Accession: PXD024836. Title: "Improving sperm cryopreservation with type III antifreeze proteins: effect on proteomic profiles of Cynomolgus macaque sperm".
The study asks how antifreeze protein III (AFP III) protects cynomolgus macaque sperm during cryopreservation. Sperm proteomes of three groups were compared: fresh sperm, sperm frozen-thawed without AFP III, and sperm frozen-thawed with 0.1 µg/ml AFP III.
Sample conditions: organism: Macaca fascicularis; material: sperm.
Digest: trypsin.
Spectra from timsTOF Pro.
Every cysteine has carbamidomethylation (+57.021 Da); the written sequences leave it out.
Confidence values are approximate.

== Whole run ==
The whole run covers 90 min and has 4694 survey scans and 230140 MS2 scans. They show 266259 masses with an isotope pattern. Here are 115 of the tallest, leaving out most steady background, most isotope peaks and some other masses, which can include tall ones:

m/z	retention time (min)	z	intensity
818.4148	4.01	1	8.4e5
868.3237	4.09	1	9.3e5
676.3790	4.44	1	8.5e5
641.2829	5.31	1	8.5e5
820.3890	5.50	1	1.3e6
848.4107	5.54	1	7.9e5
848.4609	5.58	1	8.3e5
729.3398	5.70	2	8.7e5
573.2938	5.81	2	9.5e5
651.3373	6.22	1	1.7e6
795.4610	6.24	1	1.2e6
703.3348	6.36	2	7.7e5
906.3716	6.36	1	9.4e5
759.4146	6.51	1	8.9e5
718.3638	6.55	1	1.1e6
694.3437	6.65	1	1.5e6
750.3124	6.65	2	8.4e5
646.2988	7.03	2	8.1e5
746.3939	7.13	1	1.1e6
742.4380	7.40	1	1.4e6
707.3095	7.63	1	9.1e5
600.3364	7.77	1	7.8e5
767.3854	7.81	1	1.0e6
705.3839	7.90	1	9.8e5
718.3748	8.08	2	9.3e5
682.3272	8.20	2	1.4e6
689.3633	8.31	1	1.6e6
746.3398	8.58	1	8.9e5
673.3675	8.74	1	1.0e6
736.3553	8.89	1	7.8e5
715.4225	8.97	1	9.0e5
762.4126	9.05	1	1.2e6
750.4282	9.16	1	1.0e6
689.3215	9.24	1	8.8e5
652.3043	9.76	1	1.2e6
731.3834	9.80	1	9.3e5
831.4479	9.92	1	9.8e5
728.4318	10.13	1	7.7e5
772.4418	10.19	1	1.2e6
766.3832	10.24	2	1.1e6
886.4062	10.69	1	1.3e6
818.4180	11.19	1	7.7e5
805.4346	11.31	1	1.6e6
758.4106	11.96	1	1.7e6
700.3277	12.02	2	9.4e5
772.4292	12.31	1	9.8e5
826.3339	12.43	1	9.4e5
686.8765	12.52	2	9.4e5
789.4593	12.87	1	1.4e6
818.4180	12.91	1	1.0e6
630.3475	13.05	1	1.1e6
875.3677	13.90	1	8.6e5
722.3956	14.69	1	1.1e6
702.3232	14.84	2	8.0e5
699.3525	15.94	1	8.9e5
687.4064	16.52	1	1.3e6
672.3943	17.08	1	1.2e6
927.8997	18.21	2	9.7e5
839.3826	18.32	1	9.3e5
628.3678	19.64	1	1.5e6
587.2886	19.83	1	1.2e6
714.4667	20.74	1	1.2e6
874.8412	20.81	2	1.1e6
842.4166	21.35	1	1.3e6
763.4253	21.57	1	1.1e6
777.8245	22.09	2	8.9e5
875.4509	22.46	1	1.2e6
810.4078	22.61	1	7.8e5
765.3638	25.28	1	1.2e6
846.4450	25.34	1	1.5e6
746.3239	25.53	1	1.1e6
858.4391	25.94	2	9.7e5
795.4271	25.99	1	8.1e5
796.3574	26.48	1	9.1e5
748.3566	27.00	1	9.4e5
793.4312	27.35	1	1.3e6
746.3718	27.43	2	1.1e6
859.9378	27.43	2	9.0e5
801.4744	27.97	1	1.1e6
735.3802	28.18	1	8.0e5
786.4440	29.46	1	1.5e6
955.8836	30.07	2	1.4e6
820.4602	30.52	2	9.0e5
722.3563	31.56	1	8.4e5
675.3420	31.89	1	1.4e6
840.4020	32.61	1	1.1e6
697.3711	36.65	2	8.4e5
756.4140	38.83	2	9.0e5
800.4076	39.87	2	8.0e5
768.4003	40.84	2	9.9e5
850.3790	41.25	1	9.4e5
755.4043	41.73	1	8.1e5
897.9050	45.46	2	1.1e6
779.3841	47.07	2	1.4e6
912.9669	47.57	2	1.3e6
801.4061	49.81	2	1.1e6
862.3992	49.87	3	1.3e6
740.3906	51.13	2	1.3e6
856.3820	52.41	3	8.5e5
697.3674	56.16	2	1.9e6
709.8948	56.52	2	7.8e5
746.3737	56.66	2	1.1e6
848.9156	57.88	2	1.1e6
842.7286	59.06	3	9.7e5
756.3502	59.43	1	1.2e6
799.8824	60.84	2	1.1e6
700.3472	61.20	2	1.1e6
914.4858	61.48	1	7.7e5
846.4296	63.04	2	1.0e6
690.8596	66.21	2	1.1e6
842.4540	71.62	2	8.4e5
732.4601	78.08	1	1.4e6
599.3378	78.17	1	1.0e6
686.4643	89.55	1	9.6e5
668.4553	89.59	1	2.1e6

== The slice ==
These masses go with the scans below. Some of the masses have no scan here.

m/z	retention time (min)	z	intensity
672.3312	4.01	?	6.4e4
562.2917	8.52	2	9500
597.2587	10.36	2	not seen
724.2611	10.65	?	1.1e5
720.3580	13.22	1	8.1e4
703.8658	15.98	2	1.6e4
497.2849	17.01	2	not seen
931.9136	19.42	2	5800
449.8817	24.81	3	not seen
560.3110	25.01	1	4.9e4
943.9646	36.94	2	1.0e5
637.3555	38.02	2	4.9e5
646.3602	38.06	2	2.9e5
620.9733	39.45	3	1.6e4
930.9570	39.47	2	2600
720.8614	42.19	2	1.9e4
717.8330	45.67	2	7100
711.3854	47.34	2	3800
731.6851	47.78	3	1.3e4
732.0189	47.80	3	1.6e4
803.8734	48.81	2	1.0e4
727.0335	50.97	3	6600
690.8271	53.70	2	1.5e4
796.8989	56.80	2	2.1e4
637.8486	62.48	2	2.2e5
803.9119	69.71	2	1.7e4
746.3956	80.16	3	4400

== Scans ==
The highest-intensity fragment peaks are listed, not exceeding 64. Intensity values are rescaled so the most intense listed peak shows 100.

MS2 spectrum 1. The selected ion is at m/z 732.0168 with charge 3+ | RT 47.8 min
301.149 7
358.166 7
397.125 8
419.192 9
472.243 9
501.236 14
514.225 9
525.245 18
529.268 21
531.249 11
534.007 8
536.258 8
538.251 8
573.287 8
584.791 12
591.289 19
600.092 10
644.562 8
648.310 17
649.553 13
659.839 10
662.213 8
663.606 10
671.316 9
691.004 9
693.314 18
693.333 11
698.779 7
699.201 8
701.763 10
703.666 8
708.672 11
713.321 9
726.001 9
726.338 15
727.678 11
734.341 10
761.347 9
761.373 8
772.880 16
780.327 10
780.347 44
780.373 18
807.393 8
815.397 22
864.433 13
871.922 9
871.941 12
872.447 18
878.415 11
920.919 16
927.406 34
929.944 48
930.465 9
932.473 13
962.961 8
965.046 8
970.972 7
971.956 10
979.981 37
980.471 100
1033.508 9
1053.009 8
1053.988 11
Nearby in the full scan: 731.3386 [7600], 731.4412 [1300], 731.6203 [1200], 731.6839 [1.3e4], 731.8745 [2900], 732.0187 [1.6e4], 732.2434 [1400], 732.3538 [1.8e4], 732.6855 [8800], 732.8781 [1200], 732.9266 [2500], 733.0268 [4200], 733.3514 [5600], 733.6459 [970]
Proposed sequence: AYTDLSRPYSLFSYN[Ammonia-loss]TQGK
Confidence in the match: 20%
Alternative assignments: AYTDLSRPYSLFSYNTQ[Ammonia-loss]GK, 15%
Same sequence; the site is what is uncertain.
Explained peaks, taking the likeliest candidate:
980.471,y17++
929.944,y16++
780.347,y7+
927.406,y8+
693.314,y6+
726.338,precursor-NH3+++
971.956,y17-NH3++
807.393,b7+

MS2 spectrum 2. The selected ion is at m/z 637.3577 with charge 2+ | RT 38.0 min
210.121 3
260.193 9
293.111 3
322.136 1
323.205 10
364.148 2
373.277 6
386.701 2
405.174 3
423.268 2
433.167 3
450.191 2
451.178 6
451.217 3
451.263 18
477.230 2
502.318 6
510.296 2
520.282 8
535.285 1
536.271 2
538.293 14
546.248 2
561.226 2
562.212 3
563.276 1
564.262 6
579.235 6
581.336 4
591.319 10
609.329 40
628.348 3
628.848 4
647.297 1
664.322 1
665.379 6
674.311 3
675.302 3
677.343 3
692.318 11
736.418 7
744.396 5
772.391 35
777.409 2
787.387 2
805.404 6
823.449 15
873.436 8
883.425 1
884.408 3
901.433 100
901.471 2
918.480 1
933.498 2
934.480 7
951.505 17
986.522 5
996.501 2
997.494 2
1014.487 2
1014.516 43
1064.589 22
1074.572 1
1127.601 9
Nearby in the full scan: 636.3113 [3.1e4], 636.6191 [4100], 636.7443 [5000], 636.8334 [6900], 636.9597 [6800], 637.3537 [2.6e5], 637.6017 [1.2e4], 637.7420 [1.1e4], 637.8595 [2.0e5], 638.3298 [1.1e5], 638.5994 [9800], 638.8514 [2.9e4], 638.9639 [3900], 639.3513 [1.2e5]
Proposed sequence: no peptide assigned

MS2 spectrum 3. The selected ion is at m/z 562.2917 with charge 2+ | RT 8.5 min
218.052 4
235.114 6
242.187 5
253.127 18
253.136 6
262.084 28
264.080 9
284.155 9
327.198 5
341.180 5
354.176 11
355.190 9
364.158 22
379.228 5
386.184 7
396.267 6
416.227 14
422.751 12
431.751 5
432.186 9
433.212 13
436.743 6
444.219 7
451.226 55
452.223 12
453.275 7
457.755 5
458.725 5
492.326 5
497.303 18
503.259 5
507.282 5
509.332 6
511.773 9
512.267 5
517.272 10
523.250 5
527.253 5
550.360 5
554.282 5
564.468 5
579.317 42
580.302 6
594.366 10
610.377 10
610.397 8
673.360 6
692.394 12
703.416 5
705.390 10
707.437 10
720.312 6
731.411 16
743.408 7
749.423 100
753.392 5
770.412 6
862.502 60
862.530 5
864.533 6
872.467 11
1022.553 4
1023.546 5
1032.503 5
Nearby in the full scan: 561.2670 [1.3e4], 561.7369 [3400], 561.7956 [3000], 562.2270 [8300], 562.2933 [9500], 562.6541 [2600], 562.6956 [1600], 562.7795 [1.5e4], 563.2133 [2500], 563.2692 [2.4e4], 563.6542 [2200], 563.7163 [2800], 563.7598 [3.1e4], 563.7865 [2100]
Proposed sequence: TCIGLKPTPH
Confidence in the match: 99%
Explained peaks:
749.423,y7+
862.502,y8+
451.226,y4+
579.317,y5+
262.084,b2+
253.127,y2+
731.411,y7-H2O+
433.212,y4-H2O+
692.394,y6+
422.751,y8-H2O++
354.176,y3+
511.773,y9++
432.186,b4+
444.219,int. CIGL
770.412,b7+
235.114,y2-H2O+
673.360,b6+
503.259,y9-NH3++
753.392,b7-NH3+
431.751,y8++
527.253,b5-H2O+
327.198,int. KPT
1022.553,y9+

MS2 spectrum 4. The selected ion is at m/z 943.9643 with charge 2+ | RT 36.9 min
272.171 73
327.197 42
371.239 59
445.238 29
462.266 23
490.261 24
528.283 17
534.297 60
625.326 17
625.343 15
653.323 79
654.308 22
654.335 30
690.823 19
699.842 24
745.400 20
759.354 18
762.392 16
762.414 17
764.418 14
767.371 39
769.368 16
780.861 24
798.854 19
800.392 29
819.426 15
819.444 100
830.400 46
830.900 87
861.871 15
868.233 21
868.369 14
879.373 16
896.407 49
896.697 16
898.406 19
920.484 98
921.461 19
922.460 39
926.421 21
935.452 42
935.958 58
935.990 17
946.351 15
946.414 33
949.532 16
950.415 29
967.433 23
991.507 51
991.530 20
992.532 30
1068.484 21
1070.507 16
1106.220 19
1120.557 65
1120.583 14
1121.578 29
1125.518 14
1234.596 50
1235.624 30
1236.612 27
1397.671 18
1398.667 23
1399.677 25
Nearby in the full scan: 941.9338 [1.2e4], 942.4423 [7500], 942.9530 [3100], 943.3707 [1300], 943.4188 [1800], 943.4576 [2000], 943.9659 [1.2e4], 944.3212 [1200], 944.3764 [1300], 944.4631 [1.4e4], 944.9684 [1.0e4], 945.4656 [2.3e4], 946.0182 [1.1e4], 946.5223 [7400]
Proposed sequence: INVYYNEATGGK[Carbamyl]YVPR
Confidence in the match: 90%
Explained peaks:
819.444,y7+
920.484,y8+
830.900,y14++ 13C
653.323,b5+
272.171,y2+
534.297,y4+
371.239,y3+
935.958,precursor-NH3++ 13C
1234.596,y11+
896.407,b7+
830.400,y14++
327.197,b3+
935.452,precursor-NH3++
767.371,b6+
950.415,b8-NH3+
1399.677,y12+ 13C2
490.261,b4+
780.861,y13++
1398.667,y12+ 13C
967.433,b8+
462.266,a4+
1068.484,b9+
991.530,y9+
745.400,y6-NH3+
690.823,y12-NH3++
1397.671,y12+
625.326,a5+
762.414,y6+
879.373,b7-NH3+
1120.583,y10+
1125.518,b10+

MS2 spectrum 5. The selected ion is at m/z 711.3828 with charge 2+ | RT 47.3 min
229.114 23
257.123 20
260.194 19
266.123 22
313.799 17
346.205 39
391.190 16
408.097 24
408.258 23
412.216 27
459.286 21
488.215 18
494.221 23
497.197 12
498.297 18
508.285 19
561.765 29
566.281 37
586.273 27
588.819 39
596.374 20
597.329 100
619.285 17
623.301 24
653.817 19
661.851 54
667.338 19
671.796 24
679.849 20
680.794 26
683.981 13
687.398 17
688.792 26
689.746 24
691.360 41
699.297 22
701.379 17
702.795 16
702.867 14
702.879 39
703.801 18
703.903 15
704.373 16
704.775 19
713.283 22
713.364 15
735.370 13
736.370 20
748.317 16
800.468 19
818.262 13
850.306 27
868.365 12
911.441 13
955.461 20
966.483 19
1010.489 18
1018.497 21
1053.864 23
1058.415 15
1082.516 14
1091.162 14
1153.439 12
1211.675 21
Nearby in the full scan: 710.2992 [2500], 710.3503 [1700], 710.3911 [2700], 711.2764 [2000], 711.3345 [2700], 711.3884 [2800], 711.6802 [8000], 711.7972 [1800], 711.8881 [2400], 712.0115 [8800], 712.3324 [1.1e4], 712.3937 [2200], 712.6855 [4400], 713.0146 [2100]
Proposed sequence: VEHQQLLDLAQK
Confidence in the match: 40%
Explained peaks:
597.329,y10++
661.851,y11++
588.819,y10-NH3++
346.205,y3+
229.114,b2+
459.286,y4+
687.398,y6+
702.867,precursor-NH3++
735.370,b6+

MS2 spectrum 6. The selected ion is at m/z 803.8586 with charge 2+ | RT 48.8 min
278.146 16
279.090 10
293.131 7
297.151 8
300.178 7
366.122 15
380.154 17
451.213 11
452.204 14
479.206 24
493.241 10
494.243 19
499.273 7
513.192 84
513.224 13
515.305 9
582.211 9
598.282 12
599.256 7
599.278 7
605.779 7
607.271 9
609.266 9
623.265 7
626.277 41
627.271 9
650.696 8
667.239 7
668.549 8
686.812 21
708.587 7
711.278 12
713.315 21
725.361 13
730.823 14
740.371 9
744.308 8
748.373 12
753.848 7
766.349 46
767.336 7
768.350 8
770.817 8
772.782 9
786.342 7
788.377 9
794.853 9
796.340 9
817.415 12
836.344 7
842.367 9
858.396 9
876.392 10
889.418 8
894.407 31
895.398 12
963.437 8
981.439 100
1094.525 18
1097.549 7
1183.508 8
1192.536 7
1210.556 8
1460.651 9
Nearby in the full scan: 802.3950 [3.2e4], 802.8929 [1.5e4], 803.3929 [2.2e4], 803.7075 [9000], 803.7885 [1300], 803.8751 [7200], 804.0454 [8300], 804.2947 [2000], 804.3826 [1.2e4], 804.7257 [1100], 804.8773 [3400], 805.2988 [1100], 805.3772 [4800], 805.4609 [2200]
Proposed sequence: FSYDLSQCISQMK
Confidence in the match: 99%
Explained peaks:
981.439,y8+
513.192,b4+
766.349,y6+
626.277,b5+
894.407,y7+
479.206,int. SYDL
686.812,y11++
713.315,b6+
1094.525,y9+
380.154,b3-H2O+
278.146,y2+
598.282,a5+
876.392,y7-H2O+
493.241,y4+
794.853,precursor-H2O++
1183.508,b10-H2O+
963.437,y8-H2O+
1192.536,y10-NH3+

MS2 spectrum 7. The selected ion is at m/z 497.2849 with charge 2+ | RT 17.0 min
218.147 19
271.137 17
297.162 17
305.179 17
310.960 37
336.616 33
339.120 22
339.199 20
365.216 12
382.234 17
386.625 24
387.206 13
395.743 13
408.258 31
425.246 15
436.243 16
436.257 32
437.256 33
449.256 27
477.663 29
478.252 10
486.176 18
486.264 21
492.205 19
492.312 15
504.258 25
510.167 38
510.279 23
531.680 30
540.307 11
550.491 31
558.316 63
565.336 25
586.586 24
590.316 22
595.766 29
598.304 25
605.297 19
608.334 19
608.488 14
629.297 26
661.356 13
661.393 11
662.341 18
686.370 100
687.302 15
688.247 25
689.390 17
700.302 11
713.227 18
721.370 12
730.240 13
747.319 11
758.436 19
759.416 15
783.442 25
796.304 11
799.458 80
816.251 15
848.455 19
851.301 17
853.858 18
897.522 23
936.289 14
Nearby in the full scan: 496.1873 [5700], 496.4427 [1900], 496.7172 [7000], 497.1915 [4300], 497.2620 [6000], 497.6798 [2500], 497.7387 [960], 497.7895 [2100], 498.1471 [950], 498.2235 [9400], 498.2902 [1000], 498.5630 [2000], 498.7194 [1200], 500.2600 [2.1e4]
Proposed sequence: PPLGAPGVSAK
Confidence in the match: 99%
Explained peaks:
686.370,y8+
799.458,y9+
558.316,y6+
436.257,b5+
408.258,a5+
590.316,b7+
339.199,int. PLGA
218.147,y2+
305.179,y3+
689.390,b8+
365.216,b4+
540.307,y6-H2O+
661.393,a8+

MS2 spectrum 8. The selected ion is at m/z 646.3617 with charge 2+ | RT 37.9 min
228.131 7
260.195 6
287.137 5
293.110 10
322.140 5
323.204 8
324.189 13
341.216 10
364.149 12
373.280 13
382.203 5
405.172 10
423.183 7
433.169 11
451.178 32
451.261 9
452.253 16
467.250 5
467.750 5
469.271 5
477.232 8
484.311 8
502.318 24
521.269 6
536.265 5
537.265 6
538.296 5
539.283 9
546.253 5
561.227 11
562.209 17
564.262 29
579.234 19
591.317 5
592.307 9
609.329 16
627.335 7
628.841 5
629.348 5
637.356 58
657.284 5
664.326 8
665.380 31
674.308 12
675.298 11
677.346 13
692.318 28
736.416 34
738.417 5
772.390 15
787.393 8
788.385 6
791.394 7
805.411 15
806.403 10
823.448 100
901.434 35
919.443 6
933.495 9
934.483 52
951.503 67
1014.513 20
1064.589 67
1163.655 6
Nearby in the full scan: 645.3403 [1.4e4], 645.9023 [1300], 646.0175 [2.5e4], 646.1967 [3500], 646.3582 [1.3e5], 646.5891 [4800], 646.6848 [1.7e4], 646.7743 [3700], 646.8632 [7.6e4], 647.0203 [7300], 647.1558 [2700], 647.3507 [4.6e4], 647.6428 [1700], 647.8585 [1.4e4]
Proposed sequence: QVIQSAYEIIK
Confidence in the match: 99%
Explained peaks:
823.448,y7+
1064.589,y9+
951.503,y8+
637.356,precursor-H2O++
934.483,y8-NH3+
901.434,b8-H2O+
736.416,y6+
451.178,int. SAYE
665.380,y5+
502.318,y4+
1014.513,b9-H2O+
609.329,b6-H2O+
772.390,b7-H2O+
324.189,b3-NH3+
373.280,y3+
364.149,int. AYE
341.216,b3+
293.110,int. YE
451.261,b4-H2O+
933.495,y8-H2O+
323.204,b3-H2O+
477.232,int. AYEI
484.311,y4-H2O+
627.335,b6+
228.131,b2+
260.195,y2+
919.443,b8+
1163.655,y10+
467.750,y8-H2O++ 13C
467.250,y8-H2O++
538.296,b5-H2O+
469.271,b4+

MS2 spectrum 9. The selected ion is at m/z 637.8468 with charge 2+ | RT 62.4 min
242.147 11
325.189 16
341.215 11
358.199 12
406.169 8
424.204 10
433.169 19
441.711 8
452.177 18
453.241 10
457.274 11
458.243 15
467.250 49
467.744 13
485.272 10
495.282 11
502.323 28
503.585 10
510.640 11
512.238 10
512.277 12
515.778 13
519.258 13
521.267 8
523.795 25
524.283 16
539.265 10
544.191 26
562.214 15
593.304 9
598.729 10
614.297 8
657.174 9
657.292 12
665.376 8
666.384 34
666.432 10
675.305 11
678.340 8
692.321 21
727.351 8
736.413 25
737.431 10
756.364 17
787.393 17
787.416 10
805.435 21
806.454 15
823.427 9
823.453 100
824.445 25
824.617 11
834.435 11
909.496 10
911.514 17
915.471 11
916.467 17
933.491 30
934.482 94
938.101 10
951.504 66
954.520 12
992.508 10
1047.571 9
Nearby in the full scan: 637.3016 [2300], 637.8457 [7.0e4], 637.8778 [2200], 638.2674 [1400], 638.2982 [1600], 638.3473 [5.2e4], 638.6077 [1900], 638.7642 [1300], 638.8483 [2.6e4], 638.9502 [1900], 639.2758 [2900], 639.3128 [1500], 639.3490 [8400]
Relative to scan 8, the neutral mass is about 17.03 Da lighter. Shared peaks include scan 8's b3+, y4+, y5+, y6+ and y7+. Shifted by that mass: that scan's y8+ to 934.482, y9+ to 1047.571.
Proposed sequence: QVIQ[Ammonia-loss]SAYEIIK
Confidence in the match: 70%
Explained peaks:
823.453,y7+
934.482,y8+
502.323,y4+
736.413,y6+
805.435,y7-H2O+
433.169,int. Q[Ammonia-loss]SAY
916.467,y8-H2O+
756.364,b7-NH3+
524.283,y9++
515.778,y9-NH3++
467.744,y8++
341.215,b3+
593.304,b6-NH3+
1047.571,y9+
665.376,y5+
521.267,b5-H2O+

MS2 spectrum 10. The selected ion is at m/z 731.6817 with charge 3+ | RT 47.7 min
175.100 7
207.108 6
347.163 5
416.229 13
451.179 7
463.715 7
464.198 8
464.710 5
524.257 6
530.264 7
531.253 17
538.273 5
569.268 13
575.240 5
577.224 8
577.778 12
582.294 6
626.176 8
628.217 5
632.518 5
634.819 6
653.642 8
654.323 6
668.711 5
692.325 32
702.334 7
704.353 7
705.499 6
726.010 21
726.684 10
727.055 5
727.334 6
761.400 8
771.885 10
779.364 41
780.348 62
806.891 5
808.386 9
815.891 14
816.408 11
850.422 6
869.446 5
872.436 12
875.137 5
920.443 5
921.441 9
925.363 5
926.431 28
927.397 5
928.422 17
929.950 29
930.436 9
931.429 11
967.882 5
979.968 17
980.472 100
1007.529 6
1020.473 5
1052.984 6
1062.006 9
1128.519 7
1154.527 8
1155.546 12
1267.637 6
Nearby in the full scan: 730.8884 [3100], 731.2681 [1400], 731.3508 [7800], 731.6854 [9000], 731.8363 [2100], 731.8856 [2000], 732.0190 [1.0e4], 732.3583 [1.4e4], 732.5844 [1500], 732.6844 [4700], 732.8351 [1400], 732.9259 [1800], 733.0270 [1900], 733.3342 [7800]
Proposed sequence: AYTDLSRPYSLFSYNT[Dehydrated]QGK
Confidence in the match: 35%
Explained peaks:
779.364,y7+
692.325,y6+
926.431,y8+
726.010,precursor-NH3+++
979.968,y17++
569.268,b10-NH3++
577.778,b10++
931.429,b16++
771.885,y13++
1154.527,b10+
451.179,b4+
463.715,y8++
207.108,a2+
1267.637,b11+
1052.984,y18-NH3++
806.891,y14-NH3++
920.443,y16-H2O++

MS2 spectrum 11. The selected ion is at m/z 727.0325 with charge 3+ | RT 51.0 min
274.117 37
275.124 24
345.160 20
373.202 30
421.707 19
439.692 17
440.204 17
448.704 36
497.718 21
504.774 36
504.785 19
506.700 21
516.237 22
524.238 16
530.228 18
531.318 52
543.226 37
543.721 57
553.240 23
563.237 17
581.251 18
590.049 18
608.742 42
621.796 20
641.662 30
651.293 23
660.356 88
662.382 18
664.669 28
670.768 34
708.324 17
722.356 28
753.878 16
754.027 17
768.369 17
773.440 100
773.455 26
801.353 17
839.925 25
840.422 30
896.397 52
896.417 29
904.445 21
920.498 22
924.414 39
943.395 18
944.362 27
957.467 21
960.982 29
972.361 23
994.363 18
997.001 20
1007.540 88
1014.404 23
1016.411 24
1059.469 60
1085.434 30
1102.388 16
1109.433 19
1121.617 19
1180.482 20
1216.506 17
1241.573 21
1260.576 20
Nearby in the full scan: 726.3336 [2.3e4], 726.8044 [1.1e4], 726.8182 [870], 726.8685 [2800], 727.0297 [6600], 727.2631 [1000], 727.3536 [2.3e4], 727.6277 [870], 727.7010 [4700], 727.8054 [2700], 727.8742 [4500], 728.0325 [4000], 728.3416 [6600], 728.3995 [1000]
Proposed sequence: STALEHQEYISFLEDLKR
Confidence in the match: 90%
Explained peaks:
660.356,y5+
1007.540,y8+
1059.469,b9+
531.318,y4+
448.704,b8++
373.202,b4+
896.417,b8+
773.455,y6+
920.498,y7+
1241.573,b11-H2O+
621.796,b11-NH3++
530.228,b9++
440.204,b8-NH3++
439.692,b8-H2O++

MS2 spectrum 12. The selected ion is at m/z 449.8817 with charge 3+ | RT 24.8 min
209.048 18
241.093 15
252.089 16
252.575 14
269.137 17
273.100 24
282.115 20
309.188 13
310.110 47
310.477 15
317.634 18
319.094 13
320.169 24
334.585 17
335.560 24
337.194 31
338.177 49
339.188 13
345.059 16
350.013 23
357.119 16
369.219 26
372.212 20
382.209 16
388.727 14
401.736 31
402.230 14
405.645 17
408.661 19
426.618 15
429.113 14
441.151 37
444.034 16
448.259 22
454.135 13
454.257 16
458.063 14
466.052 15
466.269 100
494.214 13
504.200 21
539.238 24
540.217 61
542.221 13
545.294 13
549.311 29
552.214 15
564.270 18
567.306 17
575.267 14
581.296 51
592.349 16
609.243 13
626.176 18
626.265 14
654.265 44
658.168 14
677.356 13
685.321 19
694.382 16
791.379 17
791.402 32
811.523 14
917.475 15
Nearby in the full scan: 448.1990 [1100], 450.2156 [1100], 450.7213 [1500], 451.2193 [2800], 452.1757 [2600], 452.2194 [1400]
Proposed sequence: DGHMVNLDKYR
Confidence in the match: 99%
Explained peaks:
466.269,y3+
540.217,b5+
581.296,y4+
338.177,y2+
310.110,b3+
654.265,b6+
441.151,b4+
791.402,y6-NH3+
320.169,y2-H2O+
448.259,y3-H2O+
282.115,a3+
564.270,y4-NH3+
694.382,y5+
626.265,a6+
677.356,y5-NH3+

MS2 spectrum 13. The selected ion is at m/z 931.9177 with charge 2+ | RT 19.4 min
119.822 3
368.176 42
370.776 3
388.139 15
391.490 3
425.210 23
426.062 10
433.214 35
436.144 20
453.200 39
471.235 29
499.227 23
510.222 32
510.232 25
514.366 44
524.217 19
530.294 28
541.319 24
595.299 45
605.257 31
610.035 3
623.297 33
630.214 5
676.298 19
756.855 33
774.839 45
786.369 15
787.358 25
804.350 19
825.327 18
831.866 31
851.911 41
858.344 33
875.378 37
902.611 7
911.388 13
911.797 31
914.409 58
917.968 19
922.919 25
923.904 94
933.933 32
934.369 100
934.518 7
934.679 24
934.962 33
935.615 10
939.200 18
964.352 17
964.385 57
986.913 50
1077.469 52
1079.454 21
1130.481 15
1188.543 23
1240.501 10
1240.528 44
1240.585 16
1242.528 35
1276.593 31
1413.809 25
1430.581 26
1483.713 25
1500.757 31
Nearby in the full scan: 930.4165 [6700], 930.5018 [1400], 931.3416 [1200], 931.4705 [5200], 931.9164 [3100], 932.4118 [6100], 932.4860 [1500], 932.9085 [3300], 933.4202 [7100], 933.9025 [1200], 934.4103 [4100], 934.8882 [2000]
Proposed sequence: LSDHGLYLCQAGDGSNR
Confidence in the match: 99%
Explained peaks:
964.385,y9+
1077.469,y10+
1240.528,y11+
453.200,b4+
875.378,y16++
433.214,y4+
605.257,y6+
831.866,y15++
471.235,int. HGLY
510.232,b5+
922.919,precursor-H2O++
425.210,a4+
676.298,y7+
804.350,y8+
1240.585,b11-H2O+
786.369,b7+

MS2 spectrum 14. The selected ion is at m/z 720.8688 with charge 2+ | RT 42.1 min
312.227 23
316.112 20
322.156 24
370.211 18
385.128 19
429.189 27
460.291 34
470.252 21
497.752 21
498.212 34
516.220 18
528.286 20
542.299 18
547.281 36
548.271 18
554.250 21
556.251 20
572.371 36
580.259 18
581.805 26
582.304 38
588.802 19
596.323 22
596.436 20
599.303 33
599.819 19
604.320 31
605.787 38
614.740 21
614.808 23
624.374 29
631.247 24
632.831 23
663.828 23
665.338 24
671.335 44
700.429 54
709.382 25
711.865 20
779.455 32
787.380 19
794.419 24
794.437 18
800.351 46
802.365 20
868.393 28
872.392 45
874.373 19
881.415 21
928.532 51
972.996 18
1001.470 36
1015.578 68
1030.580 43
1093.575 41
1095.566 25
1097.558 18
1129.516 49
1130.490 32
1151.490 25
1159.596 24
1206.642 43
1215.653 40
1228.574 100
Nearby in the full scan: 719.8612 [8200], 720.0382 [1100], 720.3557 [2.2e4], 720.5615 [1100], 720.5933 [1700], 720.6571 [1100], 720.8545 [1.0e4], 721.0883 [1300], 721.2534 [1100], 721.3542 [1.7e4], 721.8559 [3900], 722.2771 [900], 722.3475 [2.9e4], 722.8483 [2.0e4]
Proposed sequence: VLVETVHPSMLTD
Confidence in the match: 99%
Explained peaks:
1228.574,y11+
1129.516,y10+
800.351,y7+
671.335,y12++
1206.642,b11+
1093.575,b10+
605.787,y11-H2O++
547.281,b10++
312.227,b3+
614.808,y11++
881.415,y8-H2O+
556.251,y10-H2O++
711.865,precursor-H2O++

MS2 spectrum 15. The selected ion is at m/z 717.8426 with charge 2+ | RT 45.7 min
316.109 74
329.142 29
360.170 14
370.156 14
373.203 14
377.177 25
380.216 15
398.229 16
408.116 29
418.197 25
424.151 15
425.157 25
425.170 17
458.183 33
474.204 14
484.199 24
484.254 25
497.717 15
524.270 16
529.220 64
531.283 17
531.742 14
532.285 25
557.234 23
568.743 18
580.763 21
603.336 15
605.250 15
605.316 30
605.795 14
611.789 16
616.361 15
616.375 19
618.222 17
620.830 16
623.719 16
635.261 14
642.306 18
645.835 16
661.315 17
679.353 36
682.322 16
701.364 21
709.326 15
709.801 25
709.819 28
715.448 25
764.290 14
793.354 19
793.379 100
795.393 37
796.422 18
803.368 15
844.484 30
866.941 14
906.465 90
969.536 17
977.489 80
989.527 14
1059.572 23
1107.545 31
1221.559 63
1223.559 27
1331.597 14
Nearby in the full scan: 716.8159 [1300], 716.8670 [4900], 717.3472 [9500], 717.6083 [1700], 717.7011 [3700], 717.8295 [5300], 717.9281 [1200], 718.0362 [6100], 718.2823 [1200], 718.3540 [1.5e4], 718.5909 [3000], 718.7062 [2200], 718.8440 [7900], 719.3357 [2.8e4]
Proposed sequence: NVDEAIDFINER
Confidence in the match: 99%
Explained peaks:
793.379,y6+
906.465,y7+
977.489,y8+
316.109,int. DEA
529.220,b5+
1221.559,y10+
458.183,b4+
329.142,b3+
418.197,y3+
642.306,b6+
531.283,y4+
661.315,y5-NH3+
709.326,precursor-NH3++

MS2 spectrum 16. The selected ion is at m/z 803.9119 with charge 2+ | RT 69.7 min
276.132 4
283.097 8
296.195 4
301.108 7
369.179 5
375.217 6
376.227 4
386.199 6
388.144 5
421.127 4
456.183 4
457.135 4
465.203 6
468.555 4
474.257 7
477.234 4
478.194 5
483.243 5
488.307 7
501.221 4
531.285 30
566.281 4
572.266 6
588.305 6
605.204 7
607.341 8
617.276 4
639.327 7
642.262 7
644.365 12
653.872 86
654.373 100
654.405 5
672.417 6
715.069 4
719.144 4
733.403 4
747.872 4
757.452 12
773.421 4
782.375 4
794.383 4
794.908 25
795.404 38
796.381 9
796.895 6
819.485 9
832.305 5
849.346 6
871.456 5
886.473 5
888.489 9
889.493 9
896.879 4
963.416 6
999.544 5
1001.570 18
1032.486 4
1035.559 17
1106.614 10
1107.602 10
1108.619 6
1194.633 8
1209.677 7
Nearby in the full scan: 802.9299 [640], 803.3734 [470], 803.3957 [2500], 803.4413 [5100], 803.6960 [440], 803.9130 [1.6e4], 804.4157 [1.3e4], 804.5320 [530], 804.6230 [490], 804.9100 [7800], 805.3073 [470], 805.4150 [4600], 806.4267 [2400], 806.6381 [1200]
Proposed sequence: QGDISASEFLALVEK
Confidence in the match: 99%
Explained peaks:
654.373,y12++ 13C
653.872,y12++
795.404,precursor-NH3++
794.908,precursor-H2O++
1035.559,y9+
1106.614,y10+
819.485,y7+
283.097,b3-H2O+
642.262,b7-NH3+
488.307,y4+
301.108,b3+
588.305,y11-H2O++
672.417,y6+
375.217,y3+
572.266,b6+
654.405,y6-H2O+
501.221,b5+

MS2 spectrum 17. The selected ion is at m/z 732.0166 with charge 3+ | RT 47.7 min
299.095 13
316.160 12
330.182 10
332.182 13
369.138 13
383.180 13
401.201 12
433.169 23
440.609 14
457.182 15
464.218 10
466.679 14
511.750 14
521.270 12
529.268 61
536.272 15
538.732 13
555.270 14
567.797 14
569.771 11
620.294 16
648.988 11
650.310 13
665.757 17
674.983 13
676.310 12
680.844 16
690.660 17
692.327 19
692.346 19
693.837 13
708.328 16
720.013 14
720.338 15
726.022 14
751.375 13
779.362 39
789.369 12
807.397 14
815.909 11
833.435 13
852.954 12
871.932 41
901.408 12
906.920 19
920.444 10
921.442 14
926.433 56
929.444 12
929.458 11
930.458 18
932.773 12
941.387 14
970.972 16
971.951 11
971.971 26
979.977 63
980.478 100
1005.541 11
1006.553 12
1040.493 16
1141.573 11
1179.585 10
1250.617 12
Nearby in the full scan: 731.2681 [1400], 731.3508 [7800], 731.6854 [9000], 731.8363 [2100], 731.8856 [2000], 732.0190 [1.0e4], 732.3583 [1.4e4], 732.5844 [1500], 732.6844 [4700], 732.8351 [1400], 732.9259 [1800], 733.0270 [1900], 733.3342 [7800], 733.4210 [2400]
Proposed sequence: unassigned

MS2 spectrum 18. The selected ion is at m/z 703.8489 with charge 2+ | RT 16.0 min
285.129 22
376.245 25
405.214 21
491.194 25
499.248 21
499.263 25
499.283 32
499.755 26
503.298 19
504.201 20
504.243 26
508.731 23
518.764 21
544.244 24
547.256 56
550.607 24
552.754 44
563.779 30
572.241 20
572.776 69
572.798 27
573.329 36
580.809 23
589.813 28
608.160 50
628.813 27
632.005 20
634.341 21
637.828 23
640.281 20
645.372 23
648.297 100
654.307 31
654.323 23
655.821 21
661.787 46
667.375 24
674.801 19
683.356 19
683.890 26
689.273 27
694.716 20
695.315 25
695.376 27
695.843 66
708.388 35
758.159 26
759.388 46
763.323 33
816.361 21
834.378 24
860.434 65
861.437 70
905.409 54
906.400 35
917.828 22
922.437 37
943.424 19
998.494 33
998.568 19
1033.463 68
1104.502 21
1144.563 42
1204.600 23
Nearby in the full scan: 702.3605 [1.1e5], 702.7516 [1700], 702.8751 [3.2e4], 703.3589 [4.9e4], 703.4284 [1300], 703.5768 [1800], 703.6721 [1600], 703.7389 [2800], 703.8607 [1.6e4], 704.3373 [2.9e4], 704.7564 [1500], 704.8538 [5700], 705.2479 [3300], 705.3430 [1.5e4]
Proposed sequence: VYFHTDAAQAVGK
Confidence in the match: 99%
Explained peaks:
648.297,b5+
861.437,y9+ 13C
1033.463,b9+
860.434,y9+
547.256,b4+
905.409,b8+
759.388,y8+
552.754,b10++
1144.563,y11+
573.329,y6+
763.323,b6+
563.779,y11-H2O++
572.798,y11++
499.263,y10++
544.244,b10-NH3++
834.378,b7+
654.323,y12++
508.731,b9-NH3++
1104.502,b10+
816.361,b7-H2O+

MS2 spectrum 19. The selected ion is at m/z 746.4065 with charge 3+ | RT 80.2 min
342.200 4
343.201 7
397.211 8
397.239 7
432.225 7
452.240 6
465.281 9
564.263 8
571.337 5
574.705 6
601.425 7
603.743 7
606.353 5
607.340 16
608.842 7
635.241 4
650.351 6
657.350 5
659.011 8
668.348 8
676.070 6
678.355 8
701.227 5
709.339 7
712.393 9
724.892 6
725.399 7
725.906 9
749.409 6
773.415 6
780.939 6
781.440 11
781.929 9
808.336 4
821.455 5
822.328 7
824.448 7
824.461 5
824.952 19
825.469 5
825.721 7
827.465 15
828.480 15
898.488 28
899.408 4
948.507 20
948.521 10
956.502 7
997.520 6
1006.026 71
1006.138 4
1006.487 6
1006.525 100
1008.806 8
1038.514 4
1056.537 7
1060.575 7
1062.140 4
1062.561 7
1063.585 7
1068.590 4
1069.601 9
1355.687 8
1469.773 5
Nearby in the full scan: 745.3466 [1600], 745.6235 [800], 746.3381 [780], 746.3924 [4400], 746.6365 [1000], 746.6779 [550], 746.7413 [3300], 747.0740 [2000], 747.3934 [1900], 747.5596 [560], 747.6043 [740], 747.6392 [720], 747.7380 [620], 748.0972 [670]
Proposed sequence: LIDTFSLIEHLQGLSQAVPR
Confidence in the match: 90%
Explained peaks:
1006.525,y18++ 13C
1006.026,y18++
898.488,b16++
827.465,y8+
781.440,y14++ 13C
948.521,y17++
725.906,b13-H2O++ 13C
781.929,b14-H2O++
725.399,b13-H2O++
1062.561,y19++
780.939,y14++
997.520,y18-NH3++
657.350,y6+
824.461,y15++
342.200,b3+
1068.590,y10+

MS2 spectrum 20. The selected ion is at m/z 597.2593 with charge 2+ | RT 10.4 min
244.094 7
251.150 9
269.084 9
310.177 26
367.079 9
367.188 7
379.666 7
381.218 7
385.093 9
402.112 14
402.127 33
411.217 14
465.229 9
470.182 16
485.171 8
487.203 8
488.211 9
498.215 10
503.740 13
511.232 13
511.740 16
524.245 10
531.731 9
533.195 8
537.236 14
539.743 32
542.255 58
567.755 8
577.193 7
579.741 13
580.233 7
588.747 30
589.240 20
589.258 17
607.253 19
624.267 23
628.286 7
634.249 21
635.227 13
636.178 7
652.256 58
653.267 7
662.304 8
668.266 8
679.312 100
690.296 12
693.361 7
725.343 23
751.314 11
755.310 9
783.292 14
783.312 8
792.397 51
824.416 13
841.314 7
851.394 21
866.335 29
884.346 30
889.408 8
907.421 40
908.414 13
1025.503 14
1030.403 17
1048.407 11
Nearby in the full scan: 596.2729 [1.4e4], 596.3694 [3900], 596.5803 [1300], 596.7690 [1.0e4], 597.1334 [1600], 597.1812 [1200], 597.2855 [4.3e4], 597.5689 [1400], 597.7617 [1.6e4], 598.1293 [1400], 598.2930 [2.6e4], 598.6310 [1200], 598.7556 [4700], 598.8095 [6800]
Proposed sequence: DGNDLHMTYK
Confidence in the match: 99%
Explained peaks:
679.312,y5+
542.255,y4+
652.256,b6+
792.397,y6+
907.421,y7+
402.127,b4+
539.743,y9++
588.747,precursor-NH3++
884.346,b8+
866.335,b8-H2O+
310.177,y2+
624.267,a6+
634.249,b6-H2O+
783.292,b7+
411.217,y3+
635.227,b6-NH3+
511.232,y8++
524.245,y4-H2O+
269.084,b3-H2O+
385.093,b4-NH3+
889.408,y7-H2O+

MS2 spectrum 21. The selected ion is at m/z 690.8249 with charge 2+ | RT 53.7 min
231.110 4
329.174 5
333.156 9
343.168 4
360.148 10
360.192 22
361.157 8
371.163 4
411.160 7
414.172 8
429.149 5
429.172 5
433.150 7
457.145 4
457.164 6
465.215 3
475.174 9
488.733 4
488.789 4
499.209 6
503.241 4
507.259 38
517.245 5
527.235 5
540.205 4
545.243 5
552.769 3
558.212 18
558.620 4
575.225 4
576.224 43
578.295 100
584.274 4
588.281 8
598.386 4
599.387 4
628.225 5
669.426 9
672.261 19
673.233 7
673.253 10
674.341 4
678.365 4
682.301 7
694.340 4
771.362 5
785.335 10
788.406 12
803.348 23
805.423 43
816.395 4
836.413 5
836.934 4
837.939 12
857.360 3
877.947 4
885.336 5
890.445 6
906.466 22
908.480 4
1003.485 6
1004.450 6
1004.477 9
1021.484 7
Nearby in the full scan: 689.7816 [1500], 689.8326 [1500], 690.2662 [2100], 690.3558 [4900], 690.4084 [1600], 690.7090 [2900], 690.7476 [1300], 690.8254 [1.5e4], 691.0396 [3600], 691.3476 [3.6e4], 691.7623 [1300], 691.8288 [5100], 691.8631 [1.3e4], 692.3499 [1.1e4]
Proposed sequence: [Gln->pyro-Glu]-QFTDTNLAFNAR
Confidence in the match: 99%
Explained peaks:
578.295,y5+
576.224,b5+
805.423,y7+
507.259,y4+
803.348,b7+
360.192,y3+
906.466,y8+
672.261,b6-H2O+
558.212,b5-H2O+
788.406,y7-NH3+
360.148,b3+
785.335,b7-H2O+
1004.477,y9-NH3+
475.174,b4+
673.233,b6-NH3+
682.301,precursor-NH3++
1021.484,y9+
1003.485,y9-H2O+
457.164,b4-H2O+
329.174,int. TNL
343.168,y3-NH3+
674.341,y6-NH3+
231.110,a2+
552.769,y10-H2O++
857.360,b8-NH3+

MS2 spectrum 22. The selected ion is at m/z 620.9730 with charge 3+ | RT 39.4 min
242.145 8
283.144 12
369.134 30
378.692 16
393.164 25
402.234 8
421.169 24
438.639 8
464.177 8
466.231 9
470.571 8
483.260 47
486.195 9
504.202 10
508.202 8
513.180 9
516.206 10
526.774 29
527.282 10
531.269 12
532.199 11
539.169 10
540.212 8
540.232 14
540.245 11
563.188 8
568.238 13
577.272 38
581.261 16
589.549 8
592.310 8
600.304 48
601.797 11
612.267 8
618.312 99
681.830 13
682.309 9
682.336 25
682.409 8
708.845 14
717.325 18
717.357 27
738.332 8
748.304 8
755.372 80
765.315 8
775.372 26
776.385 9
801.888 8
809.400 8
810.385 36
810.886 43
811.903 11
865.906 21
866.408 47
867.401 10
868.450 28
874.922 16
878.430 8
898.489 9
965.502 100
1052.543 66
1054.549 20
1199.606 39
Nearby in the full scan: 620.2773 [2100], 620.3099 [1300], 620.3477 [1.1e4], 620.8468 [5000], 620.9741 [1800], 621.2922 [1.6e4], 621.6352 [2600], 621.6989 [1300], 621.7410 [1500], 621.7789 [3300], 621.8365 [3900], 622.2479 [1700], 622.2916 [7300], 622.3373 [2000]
Proposed sequence: IQADAYFSPIHSQLDR
Confidence in the match: 99%
Explained peaks:
965.502,y8+
618.312,y5+
755.372,y6+
1052.543,y9+
600.304,y10++
483.260,y8++
810.886,y14++ 13C
1199.606,y10+
810.385,y14++
526.774,y9++
868.450,y7+
717.357,y12++
421.169,int. ADAY
865.906,y15-NH3++
708.845,y12-NH3++
681.830,y11++
801.888,y14-NH3++
242.145,b2+
738.332,y6-NH3+

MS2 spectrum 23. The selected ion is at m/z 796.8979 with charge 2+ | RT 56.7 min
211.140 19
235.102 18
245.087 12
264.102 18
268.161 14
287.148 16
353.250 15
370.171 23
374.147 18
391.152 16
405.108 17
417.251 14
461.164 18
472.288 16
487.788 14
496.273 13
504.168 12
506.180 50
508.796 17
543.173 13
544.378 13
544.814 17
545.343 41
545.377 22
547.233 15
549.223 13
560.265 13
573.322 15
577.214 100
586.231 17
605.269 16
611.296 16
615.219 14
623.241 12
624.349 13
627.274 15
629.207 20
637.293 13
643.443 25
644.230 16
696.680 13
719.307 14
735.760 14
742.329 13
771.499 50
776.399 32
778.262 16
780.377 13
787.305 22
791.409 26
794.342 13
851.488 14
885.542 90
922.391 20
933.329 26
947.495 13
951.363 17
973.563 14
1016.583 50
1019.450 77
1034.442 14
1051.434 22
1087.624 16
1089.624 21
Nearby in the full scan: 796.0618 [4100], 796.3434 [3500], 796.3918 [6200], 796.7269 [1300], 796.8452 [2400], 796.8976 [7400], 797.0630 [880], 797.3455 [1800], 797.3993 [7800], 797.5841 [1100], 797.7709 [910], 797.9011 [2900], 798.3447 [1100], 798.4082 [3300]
Proposed sequence: DFENAMNQVKLLK[Carbamyl]
Confidence in the match: 80%
Alternative assignments: DFENAMNQVK[Carbamyl]LLK, 5%
Same sequence; the site is what is uncertain.
Explained peaks, taking the likeliest candidate:
577.214,b5+
885.542,y7+
771.499,y6+
1016.583,y8+
506.180,b4+
933.329,b8-NH3+
643.443,y5+
374.147,int. MNQ
235.102,a2+
508.796,y8++
1087.624,y9+
549.223,a5+
544.378,y4+
637.293,b11-NH3++
245.087,b2-H2O+

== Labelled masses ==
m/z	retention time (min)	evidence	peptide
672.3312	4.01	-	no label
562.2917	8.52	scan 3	TCIGLKPTPH
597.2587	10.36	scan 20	DGNDLHMTYK
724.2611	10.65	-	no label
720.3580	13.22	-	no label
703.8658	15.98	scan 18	VYFHTDAAQAVGK
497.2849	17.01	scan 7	PPLGAPGVSAK
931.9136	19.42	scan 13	LSDHGLYLCQAGDGSNR
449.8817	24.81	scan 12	DGHMVNLDKYR
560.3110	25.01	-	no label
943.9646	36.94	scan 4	INVYYNEATGGK[Carbamyl]YVPR
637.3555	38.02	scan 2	no label
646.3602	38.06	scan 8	QVIQSAYEIIK
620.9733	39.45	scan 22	IQADAYFSPIHSQLDR
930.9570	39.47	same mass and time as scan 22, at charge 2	IQADAYFSPIHSQLDR
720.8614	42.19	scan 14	VLVETVHPSMLTD
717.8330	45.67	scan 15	NVDEAIDFINER
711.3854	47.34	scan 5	VEHQQLLDLAQK (only a guess)
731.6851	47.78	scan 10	AYTDLSRPYSLFSYNT[Dehydrated]QGK (only a guess)
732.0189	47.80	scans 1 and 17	AYTDLSRPYSLFSYN[Ammonia-loss]TQGK (only a guess)
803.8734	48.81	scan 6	FSYDLSQCISQMK
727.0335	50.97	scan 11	STALEHQEYISFLEDLKR
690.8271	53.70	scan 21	[Gln->pyro-Glu]-QFTDTNLAFNAR
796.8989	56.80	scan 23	DFENAMNQVKLLK[Carbamyl] (site uncertain)
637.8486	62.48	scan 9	QVIQ[Ammonia-loss]SAYEIIK (uncertain)
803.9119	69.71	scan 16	QGDISASEFLALVEK
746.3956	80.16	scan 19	LIDTFSLIEHLQGLSQAVPR